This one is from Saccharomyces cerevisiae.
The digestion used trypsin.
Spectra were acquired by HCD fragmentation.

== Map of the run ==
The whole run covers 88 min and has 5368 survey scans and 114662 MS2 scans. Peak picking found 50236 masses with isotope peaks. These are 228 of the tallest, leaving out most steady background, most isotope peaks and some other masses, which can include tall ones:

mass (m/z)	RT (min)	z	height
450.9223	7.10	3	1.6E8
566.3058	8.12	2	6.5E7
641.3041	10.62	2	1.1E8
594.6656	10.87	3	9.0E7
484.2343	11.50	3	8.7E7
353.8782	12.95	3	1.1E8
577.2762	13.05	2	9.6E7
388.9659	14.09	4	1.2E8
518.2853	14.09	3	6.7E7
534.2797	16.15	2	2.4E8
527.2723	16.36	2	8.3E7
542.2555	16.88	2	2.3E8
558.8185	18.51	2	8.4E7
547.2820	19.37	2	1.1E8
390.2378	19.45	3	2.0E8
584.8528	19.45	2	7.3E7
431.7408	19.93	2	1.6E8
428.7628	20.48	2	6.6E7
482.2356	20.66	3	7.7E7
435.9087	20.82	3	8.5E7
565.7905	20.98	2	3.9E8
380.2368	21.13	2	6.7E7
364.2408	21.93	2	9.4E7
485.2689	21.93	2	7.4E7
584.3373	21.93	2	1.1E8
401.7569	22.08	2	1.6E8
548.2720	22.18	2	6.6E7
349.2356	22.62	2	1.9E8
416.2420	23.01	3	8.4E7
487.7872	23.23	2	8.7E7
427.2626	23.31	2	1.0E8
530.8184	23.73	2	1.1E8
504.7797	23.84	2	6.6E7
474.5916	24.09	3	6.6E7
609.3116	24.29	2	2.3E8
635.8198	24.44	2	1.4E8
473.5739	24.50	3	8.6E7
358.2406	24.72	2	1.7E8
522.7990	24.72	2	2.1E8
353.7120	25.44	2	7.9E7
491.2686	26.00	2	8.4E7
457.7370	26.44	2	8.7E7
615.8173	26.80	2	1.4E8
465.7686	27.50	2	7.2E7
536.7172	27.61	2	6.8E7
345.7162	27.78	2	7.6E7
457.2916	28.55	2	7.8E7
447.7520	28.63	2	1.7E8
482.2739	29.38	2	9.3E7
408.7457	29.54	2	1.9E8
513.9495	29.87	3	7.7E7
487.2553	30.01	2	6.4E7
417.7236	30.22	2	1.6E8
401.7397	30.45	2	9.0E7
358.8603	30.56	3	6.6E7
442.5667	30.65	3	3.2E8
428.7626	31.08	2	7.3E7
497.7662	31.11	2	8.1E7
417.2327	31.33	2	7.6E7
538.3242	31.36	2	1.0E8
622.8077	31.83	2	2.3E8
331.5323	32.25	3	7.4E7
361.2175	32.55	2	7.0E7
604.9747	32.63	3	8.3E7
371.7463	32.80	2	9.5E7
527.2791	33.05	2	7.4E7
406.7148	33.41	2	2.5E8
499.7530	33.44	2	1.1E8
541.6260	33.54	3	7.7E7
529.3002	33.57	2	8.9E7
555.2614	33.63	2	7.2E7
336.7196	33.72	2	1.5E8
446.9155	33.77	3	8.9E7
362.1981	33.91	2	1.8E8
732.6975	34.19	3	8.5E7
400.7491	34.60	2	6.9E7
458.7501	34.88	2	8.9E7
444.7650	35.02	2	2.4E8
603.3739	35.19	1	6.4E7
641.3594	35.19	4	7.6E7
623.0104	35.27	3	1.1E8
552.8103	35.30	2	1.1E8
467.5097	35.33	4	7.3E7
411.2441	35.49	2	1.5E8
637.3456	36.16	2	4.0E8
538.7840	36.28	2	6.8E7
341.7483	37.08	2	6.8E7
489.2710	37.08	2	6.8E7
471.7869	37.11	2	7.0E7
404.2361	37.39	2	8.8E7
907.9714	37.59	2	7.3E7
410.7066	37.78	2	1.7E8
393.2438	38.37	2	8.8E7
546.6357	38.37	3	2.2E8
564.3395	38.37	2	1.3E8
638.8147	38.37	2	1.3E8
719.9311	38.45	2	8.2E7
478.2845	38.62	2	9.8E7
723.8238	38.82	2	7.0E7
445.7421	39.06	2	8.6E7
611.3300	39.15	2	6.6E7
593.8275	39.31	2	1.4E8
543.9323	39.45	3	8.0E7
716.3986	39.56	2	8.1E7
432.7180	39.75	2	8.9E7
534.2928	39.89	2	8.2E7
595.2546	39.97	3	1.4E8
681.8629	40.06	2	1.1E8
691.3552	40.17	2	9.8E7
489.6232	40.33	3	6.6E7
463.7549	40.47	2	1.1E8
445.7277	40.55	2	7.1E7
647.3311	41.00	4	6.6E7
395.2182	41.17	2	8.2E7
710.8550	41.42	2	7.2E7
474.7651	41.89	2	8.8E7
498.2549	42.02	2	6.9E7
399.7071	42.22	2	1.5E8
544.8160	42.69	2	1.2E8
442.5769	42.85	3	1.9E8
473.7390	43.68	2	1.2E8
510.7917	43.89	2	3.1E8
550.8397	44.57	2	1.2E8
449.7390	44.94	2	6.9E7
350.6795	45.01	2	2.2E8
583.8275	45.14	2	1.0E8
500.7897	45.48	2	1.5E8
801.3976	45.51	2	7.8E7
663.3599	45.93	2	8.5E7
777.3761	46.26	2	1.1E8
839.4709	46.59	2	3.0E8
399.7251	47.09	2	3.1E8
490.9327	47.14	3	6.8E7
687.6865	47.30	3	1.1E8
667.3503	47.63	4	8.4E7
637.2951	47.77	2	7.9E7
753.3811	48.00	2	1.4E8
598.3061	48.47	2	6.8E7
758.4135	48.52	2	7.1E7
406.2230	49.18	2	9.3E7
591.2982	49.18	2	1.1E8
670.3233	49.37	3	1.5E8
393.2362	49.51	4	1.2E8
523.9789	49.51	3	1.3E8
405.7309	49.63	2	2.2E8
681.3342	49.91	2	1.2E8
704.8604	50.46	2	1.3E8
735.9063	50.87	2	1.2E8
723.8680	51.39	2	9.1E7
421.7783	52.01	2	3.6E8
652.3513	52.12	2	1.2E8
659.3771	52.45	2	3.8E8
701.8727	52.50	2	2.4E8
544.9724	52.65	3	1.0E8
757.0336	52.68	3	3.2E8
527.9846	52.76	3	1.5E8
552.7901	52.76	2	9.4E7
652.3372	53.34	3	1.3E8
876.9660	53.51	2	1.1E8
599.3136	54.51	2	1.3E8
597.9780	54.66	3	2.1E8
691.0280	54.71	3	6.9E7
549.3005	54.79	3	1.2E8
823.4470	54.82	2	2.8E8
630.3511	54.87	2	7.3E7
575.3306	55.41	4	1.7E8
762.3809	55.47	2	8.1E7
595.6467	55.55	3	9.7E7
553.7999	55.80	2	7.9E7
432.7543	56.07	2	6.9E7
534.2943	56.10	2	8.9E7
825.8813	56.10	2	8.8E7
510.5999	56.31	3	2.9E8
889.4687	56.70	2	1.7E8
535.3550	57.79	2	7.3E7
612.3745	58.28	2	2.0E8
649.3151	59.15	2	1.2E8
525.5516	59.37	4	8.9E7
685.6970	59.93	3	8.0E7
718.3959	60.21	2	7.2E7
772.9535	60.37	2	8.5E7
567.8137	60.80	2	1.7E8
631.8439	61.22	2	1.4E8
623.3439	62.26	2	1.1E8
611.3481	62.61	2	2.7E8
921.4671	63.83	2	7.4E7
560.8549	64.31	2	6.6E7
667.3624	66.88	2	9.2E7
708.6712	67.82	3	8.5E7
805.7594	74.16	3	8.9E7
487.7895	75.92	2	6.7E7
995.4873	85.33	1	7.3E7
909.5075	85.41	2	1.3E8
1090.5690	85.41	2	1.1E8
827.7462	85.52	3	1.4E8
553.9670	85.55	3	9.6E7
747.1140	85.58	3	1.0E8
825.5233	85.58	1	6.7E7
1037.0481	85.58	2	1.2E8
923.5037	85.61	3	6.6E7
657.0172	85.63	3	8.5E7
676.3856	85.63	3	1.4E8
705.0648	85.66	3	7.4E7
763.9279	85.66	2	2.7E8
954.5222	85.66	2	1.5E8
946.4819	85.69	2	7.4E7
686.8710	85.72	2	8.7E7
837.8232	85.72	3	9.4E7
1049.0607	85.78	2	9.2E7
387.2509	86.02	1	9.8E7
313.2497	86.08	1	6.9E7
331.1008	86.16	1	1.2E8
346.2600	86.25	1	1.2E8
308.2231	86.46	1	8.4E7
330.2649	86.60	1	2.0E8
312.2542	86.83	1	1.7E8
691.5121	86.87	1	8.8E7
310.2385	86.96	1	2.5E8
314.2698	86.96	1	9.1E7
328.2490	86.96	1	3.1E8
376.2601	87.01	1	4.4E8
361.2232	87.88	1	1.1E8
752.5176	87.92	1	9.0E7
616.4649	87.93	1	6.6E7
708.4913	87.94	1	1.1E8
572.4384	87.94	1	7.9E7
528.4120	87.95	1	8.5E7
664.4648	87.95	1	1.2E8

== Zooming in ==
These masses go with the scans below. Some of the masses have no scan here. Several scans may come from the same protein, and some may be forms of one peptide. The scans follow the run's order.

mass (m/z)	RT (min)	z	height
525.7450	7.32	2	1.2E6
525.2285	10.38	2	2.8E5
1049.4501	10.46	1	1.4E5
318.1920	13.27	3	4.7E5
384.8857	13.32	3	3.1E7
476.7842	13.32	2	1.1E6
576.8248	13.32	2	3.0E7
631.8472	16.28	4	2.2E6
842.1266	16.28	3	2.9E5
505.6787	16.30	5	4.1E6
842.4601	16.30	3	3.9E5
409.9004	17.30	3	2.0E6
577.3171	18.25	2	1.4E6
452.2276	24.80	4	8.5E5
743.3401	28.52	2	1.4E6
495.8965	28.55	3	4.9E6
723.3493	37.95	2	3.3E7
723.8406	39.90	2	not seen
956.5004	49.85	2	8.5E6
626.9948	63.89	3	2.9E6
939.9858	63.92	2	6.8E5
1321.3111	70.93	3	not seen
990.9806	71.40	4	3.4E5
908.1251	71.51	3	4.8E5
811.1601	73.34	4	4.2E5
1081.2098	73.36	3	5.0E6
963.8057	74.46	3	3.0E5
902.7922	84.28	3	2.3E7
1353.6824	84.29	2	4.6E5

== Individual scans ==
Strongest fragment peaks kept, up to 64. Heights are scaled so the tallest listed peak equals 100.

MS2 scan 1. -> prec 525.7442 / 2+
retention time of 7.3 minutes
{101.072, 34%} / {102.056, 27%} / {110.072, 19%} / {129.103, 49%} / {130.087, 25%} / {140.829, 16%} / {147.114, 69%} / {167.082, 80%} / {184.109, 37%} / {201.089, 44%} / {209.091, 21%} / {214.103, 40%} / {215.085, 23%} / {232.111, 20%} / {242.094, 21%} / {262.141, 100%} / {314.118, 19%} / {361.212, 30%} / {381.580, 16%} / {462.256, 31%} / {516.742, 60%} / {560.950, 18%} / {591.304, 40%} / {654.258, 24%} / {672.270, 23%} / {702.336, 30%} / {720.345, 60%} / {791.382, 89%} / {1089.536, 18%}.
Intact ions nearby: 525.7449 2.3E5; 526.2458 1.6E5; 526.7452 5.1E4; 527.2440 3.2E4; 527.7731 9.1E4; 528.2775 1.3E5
What it could be:
#1 QMAEETVDK 99%
Protein: Glycerol-3-phosphate dehydrogenase, mitochondrial (GUT2, P32191)
Peak annotations:
101.072	a1+
102.056	E immonium
129.103	y1-H2O+
130.087	y1-NH3+
147.114	y1+
201.089	internal AE
232.111	a2+
242.094	b2-H2O+
262.141	y2+
314.118	b3-NH3+
361.212	y3+
462.256	y4+
516.742	prec-H2O++
591.304	y5+
672.270	b6-H2O+
702.336	y6-H2O+
720.345	y6+
791.382	y7+

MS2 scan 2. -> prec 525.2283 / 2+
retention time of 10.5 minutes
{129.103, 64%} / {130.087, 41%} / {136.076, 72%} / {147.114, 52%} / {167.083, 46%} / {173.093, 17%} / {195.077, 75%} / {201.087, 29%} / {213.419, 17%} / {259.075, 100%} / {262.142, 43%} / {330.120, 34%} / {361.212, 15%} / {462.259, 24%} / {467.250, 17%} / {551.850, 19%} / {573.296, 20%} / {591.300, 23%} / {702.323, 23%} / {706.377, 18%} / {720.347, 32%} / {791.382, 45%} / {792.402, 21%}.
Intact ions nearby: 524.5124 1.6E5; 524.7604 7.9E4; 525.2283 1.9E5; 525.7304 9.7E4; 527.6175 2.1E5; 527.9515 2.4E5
Relative to scan 1, this peptide measures about 1.03 Da lighter. Recurring here: that scan's y1+, y2+, y3+, y4+, y5+, y6+ and y7+.
What it could be:
#1 [-17.0265]-QM[+15.9949]AEETVDK 99%
Protein: Glycerol-3-phosphate dehydrogenase, mitochondrial (GUT2, P32191)
Peak annotations:
129.103	y1-H2O+
130.087	y1-NH3+
147.114	y1+
173.093	internal AE-CO
195.077	b2-CH4SO+
201.087	internal AE
259.075	b2+
262.142	y2+
361.212	y3+
462.259	y4+
573.296	y5-H2O+
591.300	y5+
720.347	y6+
791.382	y7+

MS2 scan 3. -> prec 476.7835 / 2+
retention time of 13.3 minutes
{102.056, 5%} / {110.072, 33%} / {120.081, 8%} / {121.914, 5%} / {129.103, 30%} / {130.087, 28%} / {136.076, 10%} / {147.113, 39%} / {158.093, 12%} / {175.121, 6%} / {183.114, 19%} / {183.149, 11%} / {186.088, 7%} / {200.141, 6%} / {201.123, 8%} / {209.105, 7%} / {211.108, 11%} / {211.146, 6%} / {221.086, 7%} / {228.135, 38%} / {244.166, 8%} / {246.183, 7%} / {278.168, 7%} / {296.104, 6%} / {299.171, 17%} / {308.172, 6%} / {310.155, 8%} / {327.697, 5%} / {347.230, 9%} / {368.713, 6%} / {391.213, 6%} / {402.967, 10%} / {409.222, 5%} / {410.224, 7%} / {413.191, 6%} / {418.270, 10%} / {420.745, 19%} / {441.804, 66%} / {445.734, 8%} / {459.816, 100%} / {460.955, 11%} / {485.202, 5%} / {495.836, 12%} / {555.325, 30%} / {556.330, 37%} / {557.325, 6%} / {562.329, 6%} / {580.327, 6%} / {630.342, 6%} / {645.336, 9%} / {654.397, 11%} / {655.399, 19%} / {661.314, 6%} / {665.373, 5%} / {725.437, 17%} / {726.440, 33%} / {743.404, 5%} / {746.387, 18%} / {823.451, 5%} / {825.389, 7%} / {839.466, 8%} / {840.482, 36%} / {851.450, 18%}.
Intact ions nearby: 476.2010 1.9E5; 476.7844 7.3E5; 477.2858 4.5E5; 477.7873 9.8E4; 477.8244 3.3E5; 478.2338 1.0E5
What it could be:
#1 LNAVHATVK 99%
Protein: Glycerol-3-phosphate dehydrogenase, mitochondrial (GUT2, P32191)
Peak annotations:
110.072	H immonium
129.103	y1-H2O+
130.087	y1-NH3+
147.113	y1+
200.141	a2+
201.123	y4-NH3++
211.108	b2-NH3+
228.135	b2+
246.183	y2+
278.168	y5++
299.171	b3+
308.172	internal AVH
310.155	internal HAT
327.697	y6++
347.230	y3+
409.222	internal VHAT
418.270	y4+
555.325	y5+
654.397	y6+
725.437	y7+
839.466	y8+

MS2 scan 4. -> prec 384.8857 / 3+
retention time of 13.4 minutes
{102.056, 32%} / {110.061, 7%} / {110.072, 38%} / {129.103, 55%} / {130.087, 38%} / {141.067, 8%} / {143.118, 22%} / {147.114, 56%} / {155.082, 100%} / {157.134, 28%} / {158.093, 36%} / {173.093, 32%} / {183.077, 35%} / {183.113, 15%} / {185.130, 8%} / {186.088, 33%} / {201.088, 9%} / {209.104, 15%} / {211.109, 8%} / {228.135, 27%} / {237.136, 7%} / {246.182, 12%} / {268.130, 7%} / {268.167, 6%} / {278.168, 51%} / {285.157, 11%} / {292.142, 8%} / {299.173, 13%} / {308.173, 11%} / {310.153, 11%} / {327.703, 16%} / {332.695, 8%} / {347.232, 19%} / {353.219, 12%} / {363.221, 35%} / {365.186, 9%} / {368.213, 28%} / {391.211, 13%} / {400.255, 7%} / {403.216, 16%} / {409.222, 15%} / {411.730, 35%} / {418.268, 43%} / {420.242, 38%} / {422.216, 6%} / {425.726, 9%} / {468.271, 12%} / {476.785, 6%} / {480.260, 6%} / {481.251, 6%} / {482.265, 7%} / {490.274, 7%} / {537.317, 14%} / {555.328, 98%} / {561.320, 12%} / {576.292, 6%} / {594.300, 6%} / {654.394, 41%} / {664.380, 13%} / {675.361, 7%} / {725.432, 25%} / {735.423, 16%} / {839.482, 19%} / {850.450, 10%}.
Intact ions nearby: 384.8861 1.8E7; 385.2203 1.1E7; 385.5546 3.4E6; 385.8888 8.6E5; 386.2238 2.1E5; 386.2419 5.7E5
Relative to scan 3, the neutral mass is about 200.08 Da heavier. The two peak together, so the shorter may have broken off the longer in the ion source. Recurring here: that scan's y3+, y4+, y5+, y5++, y6+, y6++, y7+ and y8+.
What it could be:
#1 EALNAVHATVK 99%
Protein: Glycerol-3-phosphate dehydrogenase, mitochondrial (GUT2, P32191)
Peak annotations:
102.056	a1+
110.072	H immonium
129.103	y1-H2O+
130.087	y1-NH3+
147.114	y1+
157.134	internal AL-CO
158.093	internal NA-CO
173.093	a2+
183.077	b2-H2O+
185.130	internal AL
186.088	internal NA
201.088	b2+
209.104	internal HA
228.135	internal LN
237.136	internal VH
246.182	y2+
278.168	y5++
285.157	internal NAV
292.142	internal HAT-H2O
299.173	internal ALN
308.173	internal AVH
310.153	internal HAT
327.703	y6++
347.232	y3+
363.221	y7++
400.255	y4-H2O+
409.222	internal VHAT
411.730	y8-NH3++
418.268	y4+
420.242	y8++
422.216	internal NAVH
468.271	y9-NH3++
476.785	y9++
537.317	y5-H2O+
555.328	y5+
654.394	y6+
725.432	y7+
839.482	y8+

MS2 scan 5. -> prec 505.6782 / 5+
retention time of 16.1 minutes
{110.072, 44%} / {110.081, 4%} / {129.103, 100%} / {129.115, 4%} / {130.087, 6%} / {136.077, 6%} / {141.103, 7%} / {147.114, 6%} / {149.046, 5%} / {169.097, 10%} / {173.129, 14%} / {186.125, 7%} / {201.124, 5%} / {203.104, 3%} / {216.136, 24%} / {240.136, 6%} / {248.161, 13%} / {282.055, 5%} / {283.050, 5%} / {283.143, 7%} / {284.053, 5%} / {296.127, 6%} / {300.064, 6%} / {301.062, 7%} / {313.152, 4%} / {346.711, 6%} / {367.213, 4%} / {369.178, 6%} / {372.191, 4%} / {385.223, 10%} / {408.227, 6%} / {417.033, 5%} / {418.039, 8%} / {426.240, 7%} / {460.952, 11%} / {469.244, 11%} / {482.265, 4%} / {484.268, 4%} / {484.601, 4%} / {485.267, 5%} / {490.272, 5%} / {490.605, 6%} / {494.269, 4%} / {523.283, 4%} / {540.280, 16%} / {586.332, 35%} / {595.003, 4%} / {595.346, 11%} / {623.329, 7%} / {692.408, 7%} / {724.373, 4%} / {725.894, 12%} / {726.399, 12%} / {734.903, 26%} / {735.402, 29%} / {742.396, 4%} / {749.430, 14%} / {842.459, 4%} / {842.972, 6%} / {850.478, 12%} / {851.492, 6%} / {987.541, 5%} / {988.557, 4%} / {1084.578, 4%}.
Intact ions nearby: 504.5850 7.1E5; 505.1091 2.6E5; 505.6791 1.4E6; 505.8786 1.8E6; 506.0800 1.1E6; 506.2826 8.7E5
What it could be:
#1 DGKPAATTVSKPAEALHTGPPIHTK 99%
Protein: Autophagy-related protein 33 (ATG33, Q06485)
Peak annotations:
110.072	H immonium
129.103	y1-H2O+
130.087	y1-NH3+
141.103	internal PA-CO
147.114	y1+
169.097	internal PA
173.129	internal TV-CO
186.125	internal GK
201.124	internal TV
203.104	internal TT
216.136	internal SK
240.136	internal PAA
248.161	y2+
283.143	b3-H2O+
346.711	y6++
367.213	y3-H2O+
369.178	internal PAEA
385.223	y3+
469.244	b5+
482.265	internal PAEAL
485.267	y9-H2O++
490.272	y14+++
490.605	y14+++ isotope
494.269	y9++
540.280	b6+
586.332	y11++
595.003	y17+++
595.346	y5+
692.408	y6+
724.373	b8-H2O+
725.894	y14-H2O++
726.399	y14-NH3++
734.903	y14++
735.402	y14++ isotope
749.430	y7+
842.459	y16++
850.478	y8+
987.541	y9+

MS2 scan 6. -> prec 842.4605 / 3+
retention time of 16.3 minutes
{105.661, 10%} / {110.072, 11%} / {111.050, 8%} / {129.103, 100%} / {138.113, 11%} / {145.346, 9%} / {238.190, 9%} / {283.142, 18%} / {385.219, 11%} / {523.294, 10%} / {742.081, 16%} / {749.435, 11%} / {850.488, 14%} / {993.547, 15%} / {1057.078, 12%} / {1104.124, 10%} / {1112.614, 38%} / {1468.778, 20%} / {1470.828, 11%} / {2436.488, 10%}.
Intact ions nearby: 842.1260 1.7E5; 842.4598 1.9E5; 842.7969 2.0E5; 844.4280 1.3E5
What it could be:
#1 DGKPAATTVSKPAEALHTGPPIHTK as its M+1 isotope 60%
#2 something else 40%
Protein: Autophagy-related protein 33 (ATG33, Q06485), if the peptide is right
Peak annotations:
110.072	H immonium
129.103	y1-H2O+
283.142	b3-H2O+
385.219	y3+
742.081	y22+++
749.435	y7+
850.488	y8+
1112.614	y22++
1468.778	y14+

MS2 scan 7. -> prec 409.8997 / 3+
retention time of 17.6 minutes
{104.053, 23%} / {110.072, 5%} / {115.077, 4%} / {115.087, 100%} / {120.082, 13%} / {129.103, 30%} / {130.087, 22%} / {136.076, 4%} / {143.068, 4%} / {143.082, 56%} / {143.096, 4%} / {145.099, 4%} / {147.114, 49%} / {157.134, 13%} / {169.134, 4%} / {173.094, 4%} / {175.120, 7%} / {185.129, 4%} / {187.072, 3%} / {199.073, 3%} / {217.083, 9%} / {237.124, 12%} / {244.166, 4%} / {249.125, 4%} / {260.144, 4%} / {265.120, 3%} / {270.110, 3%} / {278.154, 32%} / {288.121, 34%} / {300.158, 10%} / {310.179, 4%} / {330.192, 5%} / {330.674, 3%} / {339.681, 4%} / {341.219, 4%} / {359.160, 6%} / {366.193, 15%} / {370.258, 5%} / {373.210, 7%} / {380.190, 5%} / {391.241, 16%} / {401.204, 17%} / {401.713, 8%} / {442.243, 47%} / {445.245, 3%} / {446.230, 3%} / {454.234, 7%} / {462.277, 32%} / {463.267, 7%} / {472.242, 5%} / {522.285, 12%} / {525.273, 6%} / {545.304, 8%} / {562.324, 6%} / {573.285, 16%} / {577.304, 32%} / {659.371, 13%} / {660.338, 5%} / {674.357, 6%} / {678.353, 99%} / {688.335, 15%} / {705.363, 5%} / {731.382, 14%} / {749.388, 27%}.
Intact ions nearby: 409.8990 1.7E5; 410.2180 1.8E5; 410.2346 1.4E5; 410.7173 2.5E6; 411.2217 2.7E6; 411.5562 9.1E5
What it could be:
#1 KKAPAGGAADAAAK as its M+1 isotope 25%
#2 something else 75%
Protein: tRNA-aminoacylation cofactor ARC1 (ARC1, P46672), if the peptide is right
Peak annotations:
129.103	b2++
130.087	y1-NH3+
145.099	y3++
147.114	y1+
300.158	y7-H2O++
366.193	y9++
401.713	y10++
674.357	y8+
731.382	y9+

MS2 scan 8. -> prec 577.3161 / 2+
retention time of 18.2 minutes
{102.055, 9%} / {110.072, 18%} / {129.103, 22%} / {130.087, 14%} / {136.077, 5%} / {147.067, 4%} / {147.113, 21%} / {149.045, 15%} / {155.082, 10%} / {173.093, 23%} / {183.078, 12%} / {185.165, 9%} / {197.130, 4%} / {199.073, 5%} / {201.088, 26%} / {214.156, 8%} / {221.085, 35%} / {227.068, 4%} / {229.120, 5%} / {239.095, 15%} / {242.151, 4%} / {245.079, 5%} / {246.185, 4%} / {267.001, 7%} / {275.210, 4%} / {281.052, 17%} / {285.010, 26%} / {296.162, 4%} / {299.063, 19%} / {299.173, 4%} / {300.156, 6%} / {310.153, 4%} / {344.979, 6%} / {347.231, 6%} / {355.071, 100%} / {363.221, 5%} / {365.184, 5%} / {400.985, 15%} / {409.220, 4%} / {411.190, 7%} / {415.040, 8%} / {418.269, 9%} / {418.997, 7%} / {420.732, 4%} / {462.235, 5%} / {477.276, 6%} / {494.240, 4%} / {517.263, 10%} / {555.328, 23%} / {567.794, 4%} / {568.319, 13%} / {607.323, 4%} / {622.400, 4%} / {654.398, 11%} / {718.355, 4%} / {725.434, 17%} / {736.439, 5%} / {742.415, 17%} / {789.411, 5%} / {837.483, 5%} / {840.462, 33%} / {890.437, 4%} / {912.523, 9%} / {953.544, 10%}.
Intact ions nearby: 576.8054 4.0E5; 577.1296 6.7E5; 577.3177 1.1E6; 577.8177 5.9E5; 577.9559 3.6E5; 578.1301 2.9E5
Relative to scan 4, the neutral mass is about 0.98 Da heavier. The peaks in common include scan 4's y1+, y2+, y3+, y4+, y5+, y6+, y7+ and y7++. Shifted by that mass, divided by the ion's charge: that scan's y8+ to 840.462, y8++ to 420.732, y9++ to 477.276.
What it could be:
#1 EALN[+0.9840]AVHATVK 99%
Protein: Glycerol-3-phosphate dehydrogenase, mitochondrial (GUT2, P32191)
Peak annotations:
102.055	a1+
110.072	H immonium
129.103	y1-H2O+
130.087	y1-NH3+
147.113	y1+
173.093	a2+
183.078	b2-H2O+
201.088	b2+
246.185	y2+
296.162	b3-H2O+
300.156	internal ALN[+0.9840]
310.153	internal HAT
347.231	y3+
363.221	y7++
409.220	internal VHAT
411.190	b4-H2O+
418.269	y4+
420.732	y8++
477.276	y9++
555.328	y5+
654.398	y6+
718.355	b7-H2O+
725.434	y7+
840.462	y8+
890.437	b9-H2O+
953.544	y9+

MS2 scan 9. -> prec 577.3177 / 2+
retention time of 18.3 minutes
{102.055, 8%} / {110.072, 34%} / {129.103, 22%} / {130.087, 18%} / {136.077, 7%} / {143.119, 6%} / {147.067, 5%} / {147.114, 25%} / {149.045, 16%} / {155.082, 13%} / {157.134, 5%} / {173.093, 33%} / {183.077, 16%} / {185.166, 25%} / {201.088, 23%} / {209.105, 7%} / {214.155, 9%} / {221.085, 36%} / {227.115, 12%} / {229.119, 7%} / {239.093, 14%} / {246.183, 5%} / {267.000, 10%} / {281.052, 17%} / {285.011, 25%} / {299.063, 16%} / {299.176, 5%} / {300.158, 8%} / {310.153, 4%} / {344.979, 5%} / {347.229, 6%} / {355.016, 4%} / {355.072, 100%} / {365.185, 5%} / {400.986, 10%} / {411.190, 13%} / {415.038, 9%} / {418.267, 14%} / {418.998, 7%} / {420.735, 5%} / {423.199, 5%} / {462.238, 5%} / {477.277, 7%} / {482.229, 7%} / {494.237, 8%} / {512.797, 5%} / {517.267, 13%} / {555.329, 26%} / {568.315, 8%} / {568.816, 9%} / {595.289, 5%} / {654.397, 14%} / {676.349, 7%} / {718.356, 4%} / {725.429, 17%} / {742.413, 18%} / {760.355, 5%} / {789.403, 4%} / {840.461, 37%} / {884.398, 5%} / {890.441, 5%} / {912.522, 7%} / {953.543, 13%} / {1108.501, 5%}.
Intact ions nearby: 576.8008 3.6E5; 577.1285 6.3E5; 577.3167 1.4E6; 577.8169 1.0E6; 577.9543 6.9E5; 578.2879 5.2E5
Same precursor as scan 8 and at about the same time. Shared peaks include scan 8's y4+, y5+, y6+, y7+, y8+, y8++, y9+ and y9++.
What it could be:
#1 EALN[+0.9840]AVHATVK 99%
Protein: Glycerol-3-phosphate dehydrogenase, mitochondrial (GUT2, P32191)
Peak annotations:
102.055	a1+
110.072	H immonium
129.103	y1-H2O+
130.087	y1-NH3+
147.114	y1+
173.093	a2+
183.077	b2-H2O+
201.088	b2+
209.105	internal HA
229.119	internal LN[+0.9840]
246.183	y2+
300.158	internal ALN[+0.9840]
310.153	internal HAT
347.229	y3+
411.190	b4-H2O+
418.267	y4+
420.735	y8++
423.199	internal N[+0.9840]AVH
477.277	y9++
482.229	b5-H2O+
512.797	y10++
555.329	y5+
568.315	prec-H2O++
568.816	prec-H2O++ isotope
654.397	y6+
718.356	b7-H2O+
725.429	y7+
789.403	b8-H2O+
840.461	y8+
890.441	b9-H2O+
953.543	y9+

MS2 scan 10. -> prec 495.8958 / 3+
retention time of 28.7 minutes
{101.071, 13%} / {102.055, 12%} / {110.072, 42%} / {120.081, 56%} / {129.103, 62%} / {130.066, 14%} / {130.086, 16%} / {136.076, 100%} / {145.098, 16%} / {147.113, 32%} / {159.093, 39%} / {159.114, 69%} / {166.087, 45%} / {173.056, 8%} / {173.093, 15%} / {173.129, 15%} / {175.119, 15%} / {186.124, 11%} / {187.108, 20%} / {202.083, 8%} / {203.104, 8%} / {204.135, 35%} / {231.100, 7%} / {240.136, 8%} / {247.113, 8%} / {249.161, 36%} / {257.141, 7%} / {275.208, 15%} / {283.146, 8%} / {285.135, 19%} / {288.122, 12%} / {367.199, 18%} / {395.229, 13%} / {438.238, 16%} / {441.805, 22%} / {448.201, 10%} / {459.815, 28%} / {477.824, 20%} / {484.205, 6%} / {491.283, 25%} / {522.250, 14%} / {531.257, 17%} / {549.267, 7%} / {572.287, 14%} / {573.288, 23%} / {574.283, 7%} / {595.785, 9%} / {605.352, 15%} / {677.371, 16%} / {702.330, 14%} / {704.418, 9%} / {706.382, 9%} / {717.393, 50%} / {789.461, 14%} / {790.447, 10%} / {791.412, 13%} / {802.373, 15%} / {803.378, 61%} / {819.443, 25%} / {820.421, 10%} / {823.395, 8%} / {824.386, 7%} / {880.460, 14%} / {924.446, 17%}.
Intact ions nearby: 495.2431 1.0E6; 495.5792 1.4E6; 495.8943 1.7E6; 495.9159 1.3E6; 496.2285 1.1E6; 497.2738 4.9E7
What it could be:
#1 VM[+15.9949]GDEFNWSEKK 99%
Protein: Glycerol-3-phosphate dehydrogenase, mitochondrial (GUT2, P32191)
Peak annotations:
102.055	E immonium
120.081	F immonium
129.103	y1-H2O+
130.086	y1-NH3+
147.113	y1+
159.093	W immonium
240.136	b3-CH4SO+
247.113	b2+
275.208	y2+
484.205	b5-CH4SO+
491.283	y4+
677.371	y5+
791.412	y6+

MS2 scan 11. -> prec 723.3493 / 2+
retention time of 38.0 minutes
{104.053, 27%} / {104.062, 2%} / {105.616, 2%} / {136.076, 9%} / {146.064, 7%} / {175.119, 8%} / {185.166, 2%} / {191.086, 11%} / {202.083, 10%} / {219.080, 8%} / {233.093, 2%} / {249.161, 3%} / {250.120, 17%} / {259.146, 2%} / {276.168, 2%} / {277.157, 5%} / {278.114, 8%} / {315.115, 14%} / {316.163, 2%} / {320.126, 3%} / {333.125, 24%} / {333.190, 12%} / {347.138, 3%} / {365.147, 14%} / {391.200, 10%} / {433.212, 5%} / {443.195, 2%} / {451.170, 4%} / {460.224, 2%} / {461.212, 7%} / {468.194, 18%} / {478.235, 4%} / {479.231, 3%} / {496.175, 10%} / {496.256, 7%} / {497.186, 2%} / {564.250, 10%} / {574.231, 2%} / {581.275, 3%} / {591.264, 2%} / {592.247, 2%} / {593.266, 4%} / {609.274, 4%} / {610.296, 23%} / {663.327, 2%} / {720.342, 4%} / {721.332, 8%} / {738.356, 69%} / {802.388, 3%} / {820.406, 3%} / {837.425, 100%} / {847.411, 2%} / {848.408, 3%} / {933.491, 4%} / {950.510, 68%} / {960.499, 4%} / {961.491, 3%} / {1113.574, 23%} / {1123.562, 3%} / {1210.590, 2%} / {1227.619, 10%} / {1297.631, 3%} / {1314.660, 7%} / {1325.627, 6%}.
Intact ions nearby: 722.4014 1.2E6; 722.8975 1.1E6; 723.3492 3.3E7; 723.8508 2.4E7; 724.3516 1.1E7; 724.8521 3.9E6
What it could be:
#1 MSNYLVQNYGTR 99%
Protein: Glycerol-3-phosphate dehydrogenase, mitochondrial (GUT2, P32191)
Peak annotations:
104.053	M immonium
136.076	Y immonium
175.119	y1+
191.086	a2+
202.083	internal SN
219.080	b2+
249.161	internal YL-CO
250.120	internal NY-CO
276.168	y2+
277.157	internal YL
278.114	internal NY
315.115	b3-H2O+
316.163	y3-NH3+
333.125	b3+
333.190	y3+
347.138	internal SNY-H2O
365.147	internal SNY
391.200	internal NYL
478.235	internal SNYL
479.231	y4-NH3+
496.256	y4+
581.275	a5+
591.264	b5-H2O+
592.247	b5-NH3+
593.266	y5-NH3+
609.274	b5+
610.296	y5+
720.342	y6-H2O+
721.332	y6-NH3+
738.356	y6+
820.406	y7-NH3+
837.425	y7+
933.491	y8-NH3+
950.510	y8+
1113.574	y9+
1210.590	y10-NH3+
1227.619	y10+
1297.631	y11-NH3+
1314.660	y11+

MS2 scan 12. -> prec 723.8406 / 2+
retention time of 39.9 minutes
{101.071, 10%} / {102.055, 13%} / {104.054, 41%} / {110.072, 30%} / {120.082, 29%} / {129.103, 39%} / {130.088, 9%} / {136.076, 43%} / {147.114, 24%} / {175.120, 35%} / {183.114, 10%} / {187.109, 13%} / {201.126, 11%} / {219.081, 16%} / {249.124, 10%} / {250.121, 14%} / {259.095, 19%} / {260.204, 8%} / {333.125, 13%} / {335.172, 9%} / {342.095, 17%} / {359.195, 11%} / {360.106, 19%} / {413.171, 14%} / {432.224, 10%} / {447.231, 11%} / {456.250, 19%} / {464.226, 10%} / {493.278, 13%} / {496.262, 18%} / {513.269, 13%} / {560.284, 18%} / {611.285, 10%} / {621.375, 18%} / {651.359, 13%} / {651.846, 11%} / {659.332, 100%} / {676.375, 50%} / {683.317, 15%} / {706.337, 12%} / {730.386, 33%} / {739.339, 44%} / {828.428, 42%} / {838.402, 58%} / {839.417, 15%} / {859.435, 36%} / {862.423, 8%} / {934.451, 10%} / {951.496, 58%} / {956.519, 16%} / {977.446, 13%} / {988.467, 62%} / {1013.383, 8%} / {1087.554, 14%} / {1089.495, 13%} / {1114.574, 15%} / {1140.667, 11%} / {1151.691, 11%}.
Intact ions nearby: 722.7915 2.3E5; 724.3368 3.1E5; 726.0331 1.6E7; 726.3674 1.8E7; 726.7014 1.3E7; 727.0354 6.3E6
Compared with scan 11, this peptide measures about 0.98 Da heavier. The peaks in common include that scan's b2+, b3+, y1+ and y4+. Moved by the same mass: that scan's y5+ to 611.285, y6+ to 739.339, y7+ to 838.402, y8+ to 951.496, y9+ to 1114.574.
What it could be:
#1 MSNYLVQN[+0.9840]YGTR 98%
Protein: Glycerol-3-phosphate dehydrogenase, mitochondrial (GUT2, P32191)
Peak annotations:
101.071	Q immonium
104.054	M immonium
136.076	Y immonium
175.120	y1+
219.081	b2+
333.125	b3+
456.250	internal LVQN[+0.9840]
496.262	y4+
611.285	y5+
739.339	y6+
838.402	y7+
951.496	y8+
1114.574	y9+

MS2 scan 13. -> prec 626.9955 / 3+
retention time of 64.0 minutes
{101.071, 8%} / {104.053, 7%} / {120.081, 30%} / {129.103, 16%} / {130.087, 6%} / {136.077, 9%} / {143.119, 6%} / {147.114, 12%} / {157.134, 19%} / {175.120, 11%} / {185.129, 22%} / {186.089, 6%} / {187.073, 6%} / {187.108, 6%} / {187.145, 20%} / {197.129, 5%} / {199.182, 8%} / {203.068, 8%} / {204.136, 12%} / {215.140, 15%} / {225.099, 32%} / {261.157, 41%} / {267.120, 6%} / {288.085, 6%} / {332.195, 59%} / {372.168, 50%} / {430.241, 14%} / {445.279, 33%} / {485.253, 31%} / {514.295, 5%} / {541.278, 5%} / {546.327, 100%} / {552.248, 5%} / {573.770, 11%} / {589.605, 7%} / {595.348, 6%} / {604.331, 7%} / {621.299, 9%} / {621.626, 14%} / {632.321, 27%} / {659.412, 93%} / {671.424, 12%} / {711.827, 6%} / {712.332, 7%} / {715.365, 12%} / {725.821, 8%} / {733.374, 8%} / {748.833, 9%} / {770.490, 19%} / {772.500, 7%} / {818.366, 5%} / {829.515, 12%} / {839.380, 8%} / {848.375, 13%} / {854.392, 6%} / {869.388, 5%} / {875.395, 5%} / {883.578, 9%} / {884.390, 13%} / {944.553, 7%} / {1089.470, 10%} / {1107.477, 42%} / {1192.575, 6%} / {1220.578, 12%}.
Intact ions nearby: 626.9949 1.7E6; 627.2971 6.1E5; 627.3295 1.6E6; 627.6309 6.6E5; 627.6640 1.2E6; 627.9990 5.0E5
What it could be:
#1 SHFLFTSDN[+0.9840]GLITIAGGK 98%
Protein: Glycerol-3-phosphate dehydrogenase, mitochondrial (GUT2, P32191)
Peak annotations:
120.081	F immonium
129.103	y1-H2O+
130.087	y1-NH3+
147.114	y1+
157.134	internal IA-CO
185.129	internal IA
186.089	internal AGG
187.108	y2-NH3+
187.145	internal IT-CO
197.129	internal IT-H2O
203.068	internal SD
204.136	y2+
215.140	internal IT
225.099	b2+
261.157	y3+
288.085	internal DN[+0.9840]G
332.195	y4+
372.168	b3+
445.279	y5+
485.253	b4+
546.327	y6+
604.331	a5+
632.321	b5+
659.412	y7+
715.365	b6-H2O+
733.374	b6+
772.500	y8+
829.515	y9+
944.553	y10+
1089.470	b10-H2O+
1107.477	b10+
1192.575	a11+
1220.578	b11+

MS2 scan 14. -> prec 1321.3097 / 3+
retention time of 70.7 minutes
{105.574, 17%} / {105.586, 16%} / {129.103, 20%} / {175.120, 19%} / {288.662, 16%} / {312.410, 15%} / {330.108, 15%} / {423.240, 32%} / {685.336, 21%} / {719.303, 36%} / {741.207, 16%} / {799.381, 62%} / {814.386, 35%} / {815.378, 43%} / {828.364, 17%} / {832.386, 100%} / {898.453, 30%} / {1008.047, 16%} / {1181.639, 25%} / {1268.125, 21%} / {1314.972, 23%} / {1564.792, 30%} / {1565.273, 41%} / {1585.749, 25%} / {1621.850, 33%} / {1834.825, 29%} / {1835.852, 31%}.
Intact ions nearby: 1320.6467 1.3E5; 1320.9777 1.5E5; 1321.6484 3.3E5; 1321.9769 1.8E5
What it could be:
#1 ESMENKLPLSLADKEN[+0.9840]NVIYSSEENNLVNFDTFR as its M+1 isotope 15%
#2 ESMENKLPLSLADKENN[+0.9840]VIYSSEENNLVNFDTFR as its M+1 isotope 15%
#3 ESMENKLPLSLADKENNVIYSSEEN[+0.9840]NLVNFDTFR as its M+1 isotope 10%
#4 ESMENKLPLSLADKENNVIYSSEENN[+0.9840]LVNFDTFR as its M+1 isotope 10%
#5 something else 50%
Protein: Glycerol-3-phosphate dehydrogenase, mitochondrial (GUT2, P32191), if the peptide is right
Peak annotations under the best match:
175.120	y1+
330.108	b3-H2O+
423.240	y3+
685.336	y5+
719.303	b6+
799.381	y6+
814.386	b7-H2O+
815.378	b7-NH3+
832.386	b7+
898.453	y7+
1314.972	prec-H2O+++
1565.273	y27++
1834.825	y15+

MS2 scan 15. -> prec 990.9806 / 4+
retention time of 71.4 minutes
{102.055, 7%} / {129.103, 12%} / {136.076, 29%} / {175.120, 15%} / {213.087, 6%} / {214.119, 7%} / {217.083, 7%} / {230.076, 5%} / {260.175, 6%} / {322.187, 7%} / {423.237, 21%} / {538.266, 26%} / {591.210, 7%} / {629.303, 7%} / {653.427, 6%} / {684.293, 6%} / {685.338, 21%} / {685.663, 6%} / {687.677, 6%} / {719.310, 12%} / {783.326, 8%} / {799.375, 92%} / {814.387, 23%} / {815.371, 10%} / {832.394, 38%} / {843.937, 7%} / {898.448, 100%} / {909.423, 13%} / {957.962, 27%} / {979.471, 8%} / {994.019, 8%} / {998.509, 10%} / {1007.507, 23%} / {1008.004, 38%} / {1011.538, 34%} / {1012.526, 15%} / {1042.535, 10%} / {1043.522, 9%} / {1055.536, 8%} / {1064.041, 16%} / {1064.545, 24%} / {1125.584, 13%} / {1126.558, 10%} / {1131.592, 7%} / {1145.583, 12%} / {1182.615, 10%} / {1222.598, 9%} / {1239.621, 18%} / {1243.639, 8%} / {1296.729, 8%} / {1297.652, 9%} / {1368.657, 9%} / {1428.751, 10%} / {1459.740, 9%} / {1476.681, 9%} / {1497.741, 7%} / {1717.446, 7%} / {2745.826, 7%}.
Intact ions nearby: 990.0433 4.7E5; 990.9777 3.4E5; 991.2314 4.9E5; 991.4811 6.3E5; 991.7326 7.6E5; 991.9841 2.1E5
What it could be:
#1 ESMENKLPLSLADKEN[+0.9840]NVIYSSEENNLVNFDTFR 35%
#2 ESMENKLPLSLADKENN[+0.9840]VIYSSEENNLVNFDTFR 30%
#3 something else 35%
Protein: Glycerol-3-phosphate dehydrogenase, mitochondrial (GUT2, P32191), if the peptide is right
Peak annotations under the best match:
102.055	a1+
136.076	Y immonium
175.120	y1+
214.119	internal NV
217.083	b2+
230.076	internal N[+0.9840]N
322.187	y2+
423.237	y3+
538.266	y4+
591.210	b5+
685.338	y5+
719.310	b6+
799.375	y6+
814.387	b7-H2O+
815.371	b7-NH3+
832.394	b7+
898.448	y7+
909.423	y15-NH3++
957.962	b17++
998.509	b18-H2O++
1007.507	b18++
1008.004	b18++ isotope
1011.538	y8+
1042.535	b9+
1055.536	b19-NH3++
1064.041	b19++
1064.545	b19++ isotope
1125.584	y9+
1145.583	b20++
1222.598	y10-NH3+
1239.621	y10+
1368.657	y11+

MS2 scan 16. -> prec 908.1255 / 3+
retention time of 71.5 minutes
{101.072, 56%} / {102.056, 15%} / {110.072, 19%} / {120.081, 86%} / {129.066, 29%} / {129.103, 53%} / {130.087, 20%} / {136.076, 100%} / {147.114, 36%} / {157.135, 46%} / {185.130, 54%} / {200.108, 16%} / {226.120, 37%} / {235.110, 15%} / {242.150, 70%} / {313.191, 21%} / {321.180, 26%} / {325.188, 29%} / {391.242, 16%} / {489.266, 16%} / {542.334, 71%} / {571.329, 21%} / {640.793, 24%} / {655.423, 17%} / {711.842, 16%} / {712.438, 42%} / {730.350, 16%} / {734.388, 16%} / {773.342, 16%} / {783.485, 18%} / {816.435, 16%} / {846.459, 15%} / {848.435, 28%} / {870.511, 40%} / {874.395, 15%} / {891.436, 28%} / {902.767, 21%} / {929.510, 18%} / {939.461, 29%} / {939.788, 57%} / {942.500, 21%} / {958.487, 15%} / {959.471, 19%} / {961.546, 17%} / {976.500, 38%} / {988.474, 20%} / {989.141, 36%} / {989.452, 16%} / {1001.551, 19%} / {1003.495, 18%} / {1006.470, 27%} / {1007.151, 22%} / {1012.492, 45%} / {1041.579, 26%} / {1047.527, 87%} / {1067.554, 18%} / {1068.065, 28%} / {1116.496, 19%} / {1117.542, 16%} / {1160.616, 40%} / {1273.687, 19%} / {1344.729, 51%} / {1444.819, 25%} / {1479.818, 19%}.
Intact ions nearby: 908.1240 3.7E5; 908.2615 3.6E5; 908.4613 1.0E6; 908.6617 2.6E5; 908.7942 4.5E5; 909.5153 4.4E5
What it could be:
#1 LAGAEEW[+15.9949]TQNYVALLAQNYHLSSK 70%
#2 something else 30%
Protein: Glycerol-3-phosphate dehydrogenase, mitochondrial (GUT2, P32191), if the peptide is right
Peak annotations:
101.072	Q immonium
102.056	E immonium
110.072	H immonium
129.066	internal AG
129.103	y1-H2O+
130.087	y1-NH3+
136.076	Y immonium
147.114	y1+
157.135	a2+
185.130	b2+
242.150	b3+
313.191	b4+
321.180	y3+
571.329	y5+
734.388	y6+
773.342	b7+
848.435	y7+
874.395	b8+
958.487	y8-H2O+
959.471	y8-NH3+
976.500	y8+
1047.527	y9+
1067.554	y18-H2O++
1116.496	b10+
1160.616	y10+
1273.687	y11+
1344.729	y12+

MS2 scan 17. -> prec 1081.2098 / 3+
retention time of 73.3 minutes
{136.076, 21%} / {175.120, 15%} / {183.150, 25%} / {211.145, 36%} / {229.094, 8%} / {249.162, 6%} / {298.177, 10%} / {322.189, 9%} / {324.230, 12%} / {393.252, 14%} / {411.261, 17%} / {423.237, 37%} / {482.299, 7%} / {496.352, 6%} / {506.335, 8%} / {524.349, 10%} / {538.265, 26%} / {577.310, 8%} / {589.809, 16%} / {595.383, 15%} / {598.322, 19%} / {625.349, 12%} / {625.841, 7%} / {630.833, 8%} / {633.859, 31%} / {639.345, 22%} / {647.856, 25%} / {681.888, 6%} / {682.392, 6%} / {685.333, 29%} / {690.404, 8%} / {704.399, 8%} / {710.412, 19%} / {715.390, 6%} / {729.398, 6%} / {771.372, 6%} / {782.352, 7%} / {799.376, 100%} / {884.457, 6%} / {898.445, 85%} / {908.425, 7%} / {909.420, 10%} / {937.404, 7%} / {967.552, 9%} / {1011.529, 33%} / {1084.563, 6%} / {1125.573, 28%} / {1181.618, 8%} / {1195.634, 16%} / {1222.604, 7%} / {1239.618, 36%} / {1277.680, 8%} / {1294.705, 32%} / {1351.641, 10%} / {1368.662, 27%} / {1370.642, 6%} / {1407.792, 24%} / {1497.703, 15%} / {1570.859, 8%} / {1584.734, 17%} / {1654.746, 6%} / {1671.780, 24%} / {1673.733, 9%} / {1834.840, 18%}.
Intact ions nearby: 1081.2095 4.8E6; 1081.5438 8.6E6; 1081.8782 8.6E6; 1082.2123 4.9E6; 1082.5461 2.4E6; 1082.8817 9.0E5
What it could be:
#1 LPLSLADKENNVIYSSEENNLVNFDTFR 99%
Protein: Glycerol-3-phosphate dehydrogenase, mitochondrial (GUT2, P32191)
Peak annotations:
136.076	Y immonium
175.120	y1+
183.150	a2+
211.145	b2+
229.094	internal NN
298.177	internal PLS
322.189	y2+
324.230	b3+
393.252	b4-H2O+
411.261	b4+
423.237	y3+
482.299	internal PLSLA
496.352	a5+
506.335	b5-H2O+
524.349	b5+
538.265	y4+
589.809	b11-NH3++
595.383	b6+
598.322	b11++
639.345	b12-NH3++
647.856	b12++
685.333	y5+
704.399	b13++
710.412	b7+
782.352	y6-NH3+
799.376	y6+
898.445	y7+
967.552	b9+
1011.529	y8+
1125.573	y9+
1195.634	b11+
1239.618	y10+
1277.680	b12-NH3+
1294.705	b12+
1351.641	y11-NH3+
1368.662	y11+
1407.792	b13+
1497.703	y12+
1570.859	b14+
1584.734	y13+
1654.746	y14-NH3+
1671.780	y14+
1834.840	y15+

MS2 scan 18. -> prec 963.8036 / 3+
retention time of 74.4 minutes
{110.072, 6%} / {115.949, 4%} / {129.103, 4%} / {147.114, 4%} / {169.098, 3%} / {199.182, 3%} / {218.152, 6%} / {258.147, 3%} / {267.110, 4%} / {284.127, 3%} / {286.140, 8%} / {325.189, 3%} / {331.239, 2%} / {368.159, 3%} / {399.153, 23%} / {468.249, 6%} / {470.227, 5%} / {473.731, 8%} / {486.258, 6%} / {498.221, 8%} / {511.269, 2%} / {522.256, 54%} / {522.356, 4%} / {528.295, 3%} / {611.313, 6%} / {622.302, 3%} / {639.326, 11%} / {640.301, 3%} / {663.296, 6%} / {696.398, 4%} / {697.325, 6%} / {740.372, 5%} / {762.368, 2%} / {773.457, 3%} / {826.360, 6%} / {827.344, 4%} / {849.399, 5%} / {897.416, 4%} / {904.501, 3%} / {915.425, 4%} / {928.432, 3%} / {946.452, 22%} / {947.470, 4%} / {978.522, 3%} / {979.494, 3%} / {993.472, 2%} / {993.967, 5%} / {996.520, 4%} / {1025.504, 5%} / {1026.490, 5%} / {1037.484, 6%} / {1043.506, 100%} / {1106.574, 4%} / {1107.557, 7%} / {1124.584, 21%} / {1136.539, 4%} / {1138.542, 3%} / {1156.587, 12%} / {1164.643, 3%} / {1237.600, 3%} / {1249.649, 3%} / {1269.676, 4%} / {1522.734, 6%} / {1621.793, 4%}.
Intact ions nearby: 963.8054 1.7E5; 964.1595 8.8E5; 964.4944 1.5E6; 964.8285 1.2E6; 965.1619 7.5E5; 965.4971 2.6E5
What it could be:
#1 [+42.0106]-SHTETQTQQSHFGVDFLMGGVSAAIAK 90%
Protein: ADP,ATP carrier protein 1 (AAC1, P04710)
Peak annotations:
110.072	H immonium
129.103	y1-H2O+
147.114	y1+
218.152	y2+
267.110	b2+
331.239	y3+
368.159	b3+
773.457	y9+
904.501	y10+
993.472	b17++
993.967	b17++ isotope
1164.643	y12+
Looks chimeric with: EGVVTPINWQPADDVIIPPSVSNDEAK, 3+, precursor 964.16. Ions: b3+ 286.140, b5+ 486.258, y6+ 663.296, b7+ 696.398, y7+ 762.368, y8+ 849.399, y9+ 946.452, b9+ 996.520, y10+ 1043.506, b10+ 1124.584, y11+ 1156.587, y12+ 1269.676, b14+ 1522.734, b15+ 1621.793

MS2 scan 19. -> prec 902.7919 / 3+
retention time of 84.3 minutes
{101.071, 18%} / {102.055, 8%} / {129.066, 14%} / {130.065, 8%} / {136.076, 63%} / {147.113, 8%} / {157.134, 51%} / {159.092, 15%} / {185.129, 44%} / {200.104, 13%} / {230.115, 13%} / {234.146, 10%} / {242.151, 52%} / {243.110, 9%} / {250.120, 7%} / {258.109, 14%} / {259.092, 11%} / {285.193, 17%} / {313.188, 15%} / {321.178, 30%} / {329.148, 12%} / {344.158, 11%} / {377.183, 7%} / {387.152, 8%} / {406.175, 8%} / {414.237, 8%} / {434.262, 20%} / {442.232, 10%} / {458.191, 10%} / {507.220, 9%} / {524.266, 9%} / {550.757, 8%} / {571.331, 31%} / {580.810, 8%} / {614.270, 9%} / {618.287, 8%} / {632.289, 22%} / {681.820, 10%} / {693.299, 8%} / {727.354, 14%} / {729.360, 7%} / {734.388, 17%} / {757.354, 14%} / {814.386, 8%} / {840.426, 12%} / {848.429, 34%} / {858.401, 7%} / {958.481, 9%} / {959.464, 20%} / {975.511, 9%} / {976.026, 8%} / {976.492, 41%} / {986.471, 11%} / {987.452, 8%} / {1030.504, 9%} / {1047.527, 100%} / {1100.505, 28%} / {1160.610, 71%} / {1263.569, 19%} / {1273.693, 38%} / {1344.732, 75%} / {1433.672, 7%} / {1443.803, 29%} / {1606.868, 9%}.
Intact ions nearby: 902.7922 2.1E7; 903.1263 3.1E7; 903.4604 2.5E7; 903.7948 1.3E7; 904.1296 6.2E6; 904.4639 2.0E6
What it could be:
#1 LAGAEEWTQNYVALLAQNYHLSSK 99%
Protein: Glycerol-3-phosphate dehydrogenase, mitochondrial (GUT2, P32191)
Peak annotations:
101.071	Q immonium
102.055	E immonium
129.066	internal AG
136.076	Y immonium
147.113	y1+
157.134	a2+
159.092	W immonium
185.129	b2+
200.104	internal AQ
230.115	internal TQ
234.146	y2+
242.151	b3+
243.110	internal QN
258.109	internal GAE
259.092	internal EE
285.193	a4+
313.188	b4+
321.178	y3+
329.148	internal AGAE
344.158	internal TQN
377.183	internal NYV
387.152	internal GAEE
406.175	internal QNY
414.237	a5+
434.262	y4+
442.232	b5+
507.220	internal TQNY
524.266	y9++
580.810	y10++
729.360	a7+
734.388	y6+
757.354	b7+
848.429	y7+
858.401	b8+
958.481	y8-H2O+
959.464	y8-NH3+
975.511	y17++
976.492	y8+
986.471	b9+
1030.504	y9-NH3+
1047.527	y9+
1100.505	b10+
1160.610	y10+
1263.569	b11+
1273.693	y11+
1344.732	y12+
1433.672	b13+
1443.803	y13+
1606.868	y14+

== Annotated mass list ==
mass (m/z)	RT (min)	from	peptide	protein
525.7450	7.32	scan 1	QMAEETVDK	GUT2
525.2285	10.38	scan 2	[-17.0265]-QM[+15.9949]AEETVDK	GUT2
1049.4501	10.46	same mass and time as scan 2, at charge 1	[-17.0265]-QM[+15.9949]AEETVDK	GUT2
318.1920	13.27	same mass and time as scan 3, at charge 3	LNAVHATVK	GUT2
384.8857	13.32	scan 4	EALNAVHATVK	GUT2
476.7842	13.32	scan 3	LNAVHATVK	GUT2
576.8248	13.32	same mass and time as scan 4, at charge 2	EALNAVHATVK	GUT2
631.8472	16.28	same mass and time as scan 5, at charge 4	DGKPAATTVSKPAEALHTGPPIHTK	ATG33
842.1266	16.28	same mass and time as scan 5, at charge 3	DGKPAATTVSKPAEALHTGPPIHTK	ATG33
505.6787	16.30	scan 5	DGKPAATTVSKPAEALHTGPPIHTK	ATG33
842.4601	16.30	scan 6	DGKPAATTVSKPAEALHTGPPIHTK as its M+1 isotope (uncertain)	ATG33, if the peptide is right
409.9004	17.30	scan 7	KKAPAGGAADAAAK as its M+1 isotope (only a guess)	ARC1, if the peptide is right
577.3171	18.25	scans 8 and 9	EALN[+0.9840]AVHATVK	GUT2
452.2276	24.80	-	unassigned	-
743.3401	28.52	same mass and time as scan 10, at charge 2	VM[+15.9949]GDEFNWSEKK	GUT2
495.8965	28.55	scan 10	VM[+15.9949]GDEFNWSEKK	GUT2
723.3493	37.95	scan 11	MSNYLVQNYGTR	GUT2
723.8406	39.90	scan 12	MSNYLVQN[+0.9840]YGTR	GUT2
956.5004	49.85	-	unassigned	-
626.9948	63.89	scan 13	SHFLFTSDN[+0.9840]GLITIAGGK	GUT2
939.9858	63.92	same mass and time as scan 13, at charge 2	SHFLFTSDN[+0.9840]GLITIAGGK	GUT2
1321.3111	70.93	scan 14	ESMENKLPLSLADKEN[+0.9840]NVIYSSEENNLVNFDTFR as its M+1 isotope (only a guess)	GUT2, if the peptide is right
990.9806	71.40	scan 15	ESMENKLPLSLADKEN[+0.9840]NVIYSSEENNLVNFDTFR (only a guess)	GUT2, if the peptide is right
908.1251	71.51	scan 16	LAGAEEW[+15.9949]TQNYVALLAQNYHLSSK (uncertain)	GUT2, if the peptide is right
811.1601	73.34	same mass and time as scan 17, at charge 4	LPLSLADKENNVIYSSEENNLVNFDTFR	GUT2
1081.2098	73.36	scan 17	LPLSLADKENNVIYSSEENNLVNFDTFR	GUT2
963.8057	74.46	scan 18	[+42.0106]-SHTETQTQQSHFGVDFLMGGVSAAIAK	AAC1
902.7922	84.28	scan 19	LAGAEEWTQNYVALLAQNYHLSSK	GUT2
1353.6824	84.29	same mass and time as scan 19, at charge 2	LAGAEEWTQNYVALLAQNYHLSSK	GUT2

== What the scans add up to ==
- Scans 1, 2, 3, 4, 8, 9, 10, 11, 12, 13, 17 and 19: 8 peptides of Glycerol-3-phosphate dehydrogenase, mitochondrial (GUT2, P32191). These scans cover residues 444-461, 467-475, 495-530, 546-573 and 610-632 of its 649 residues. Scans 14, 15 and 16 may belong here too.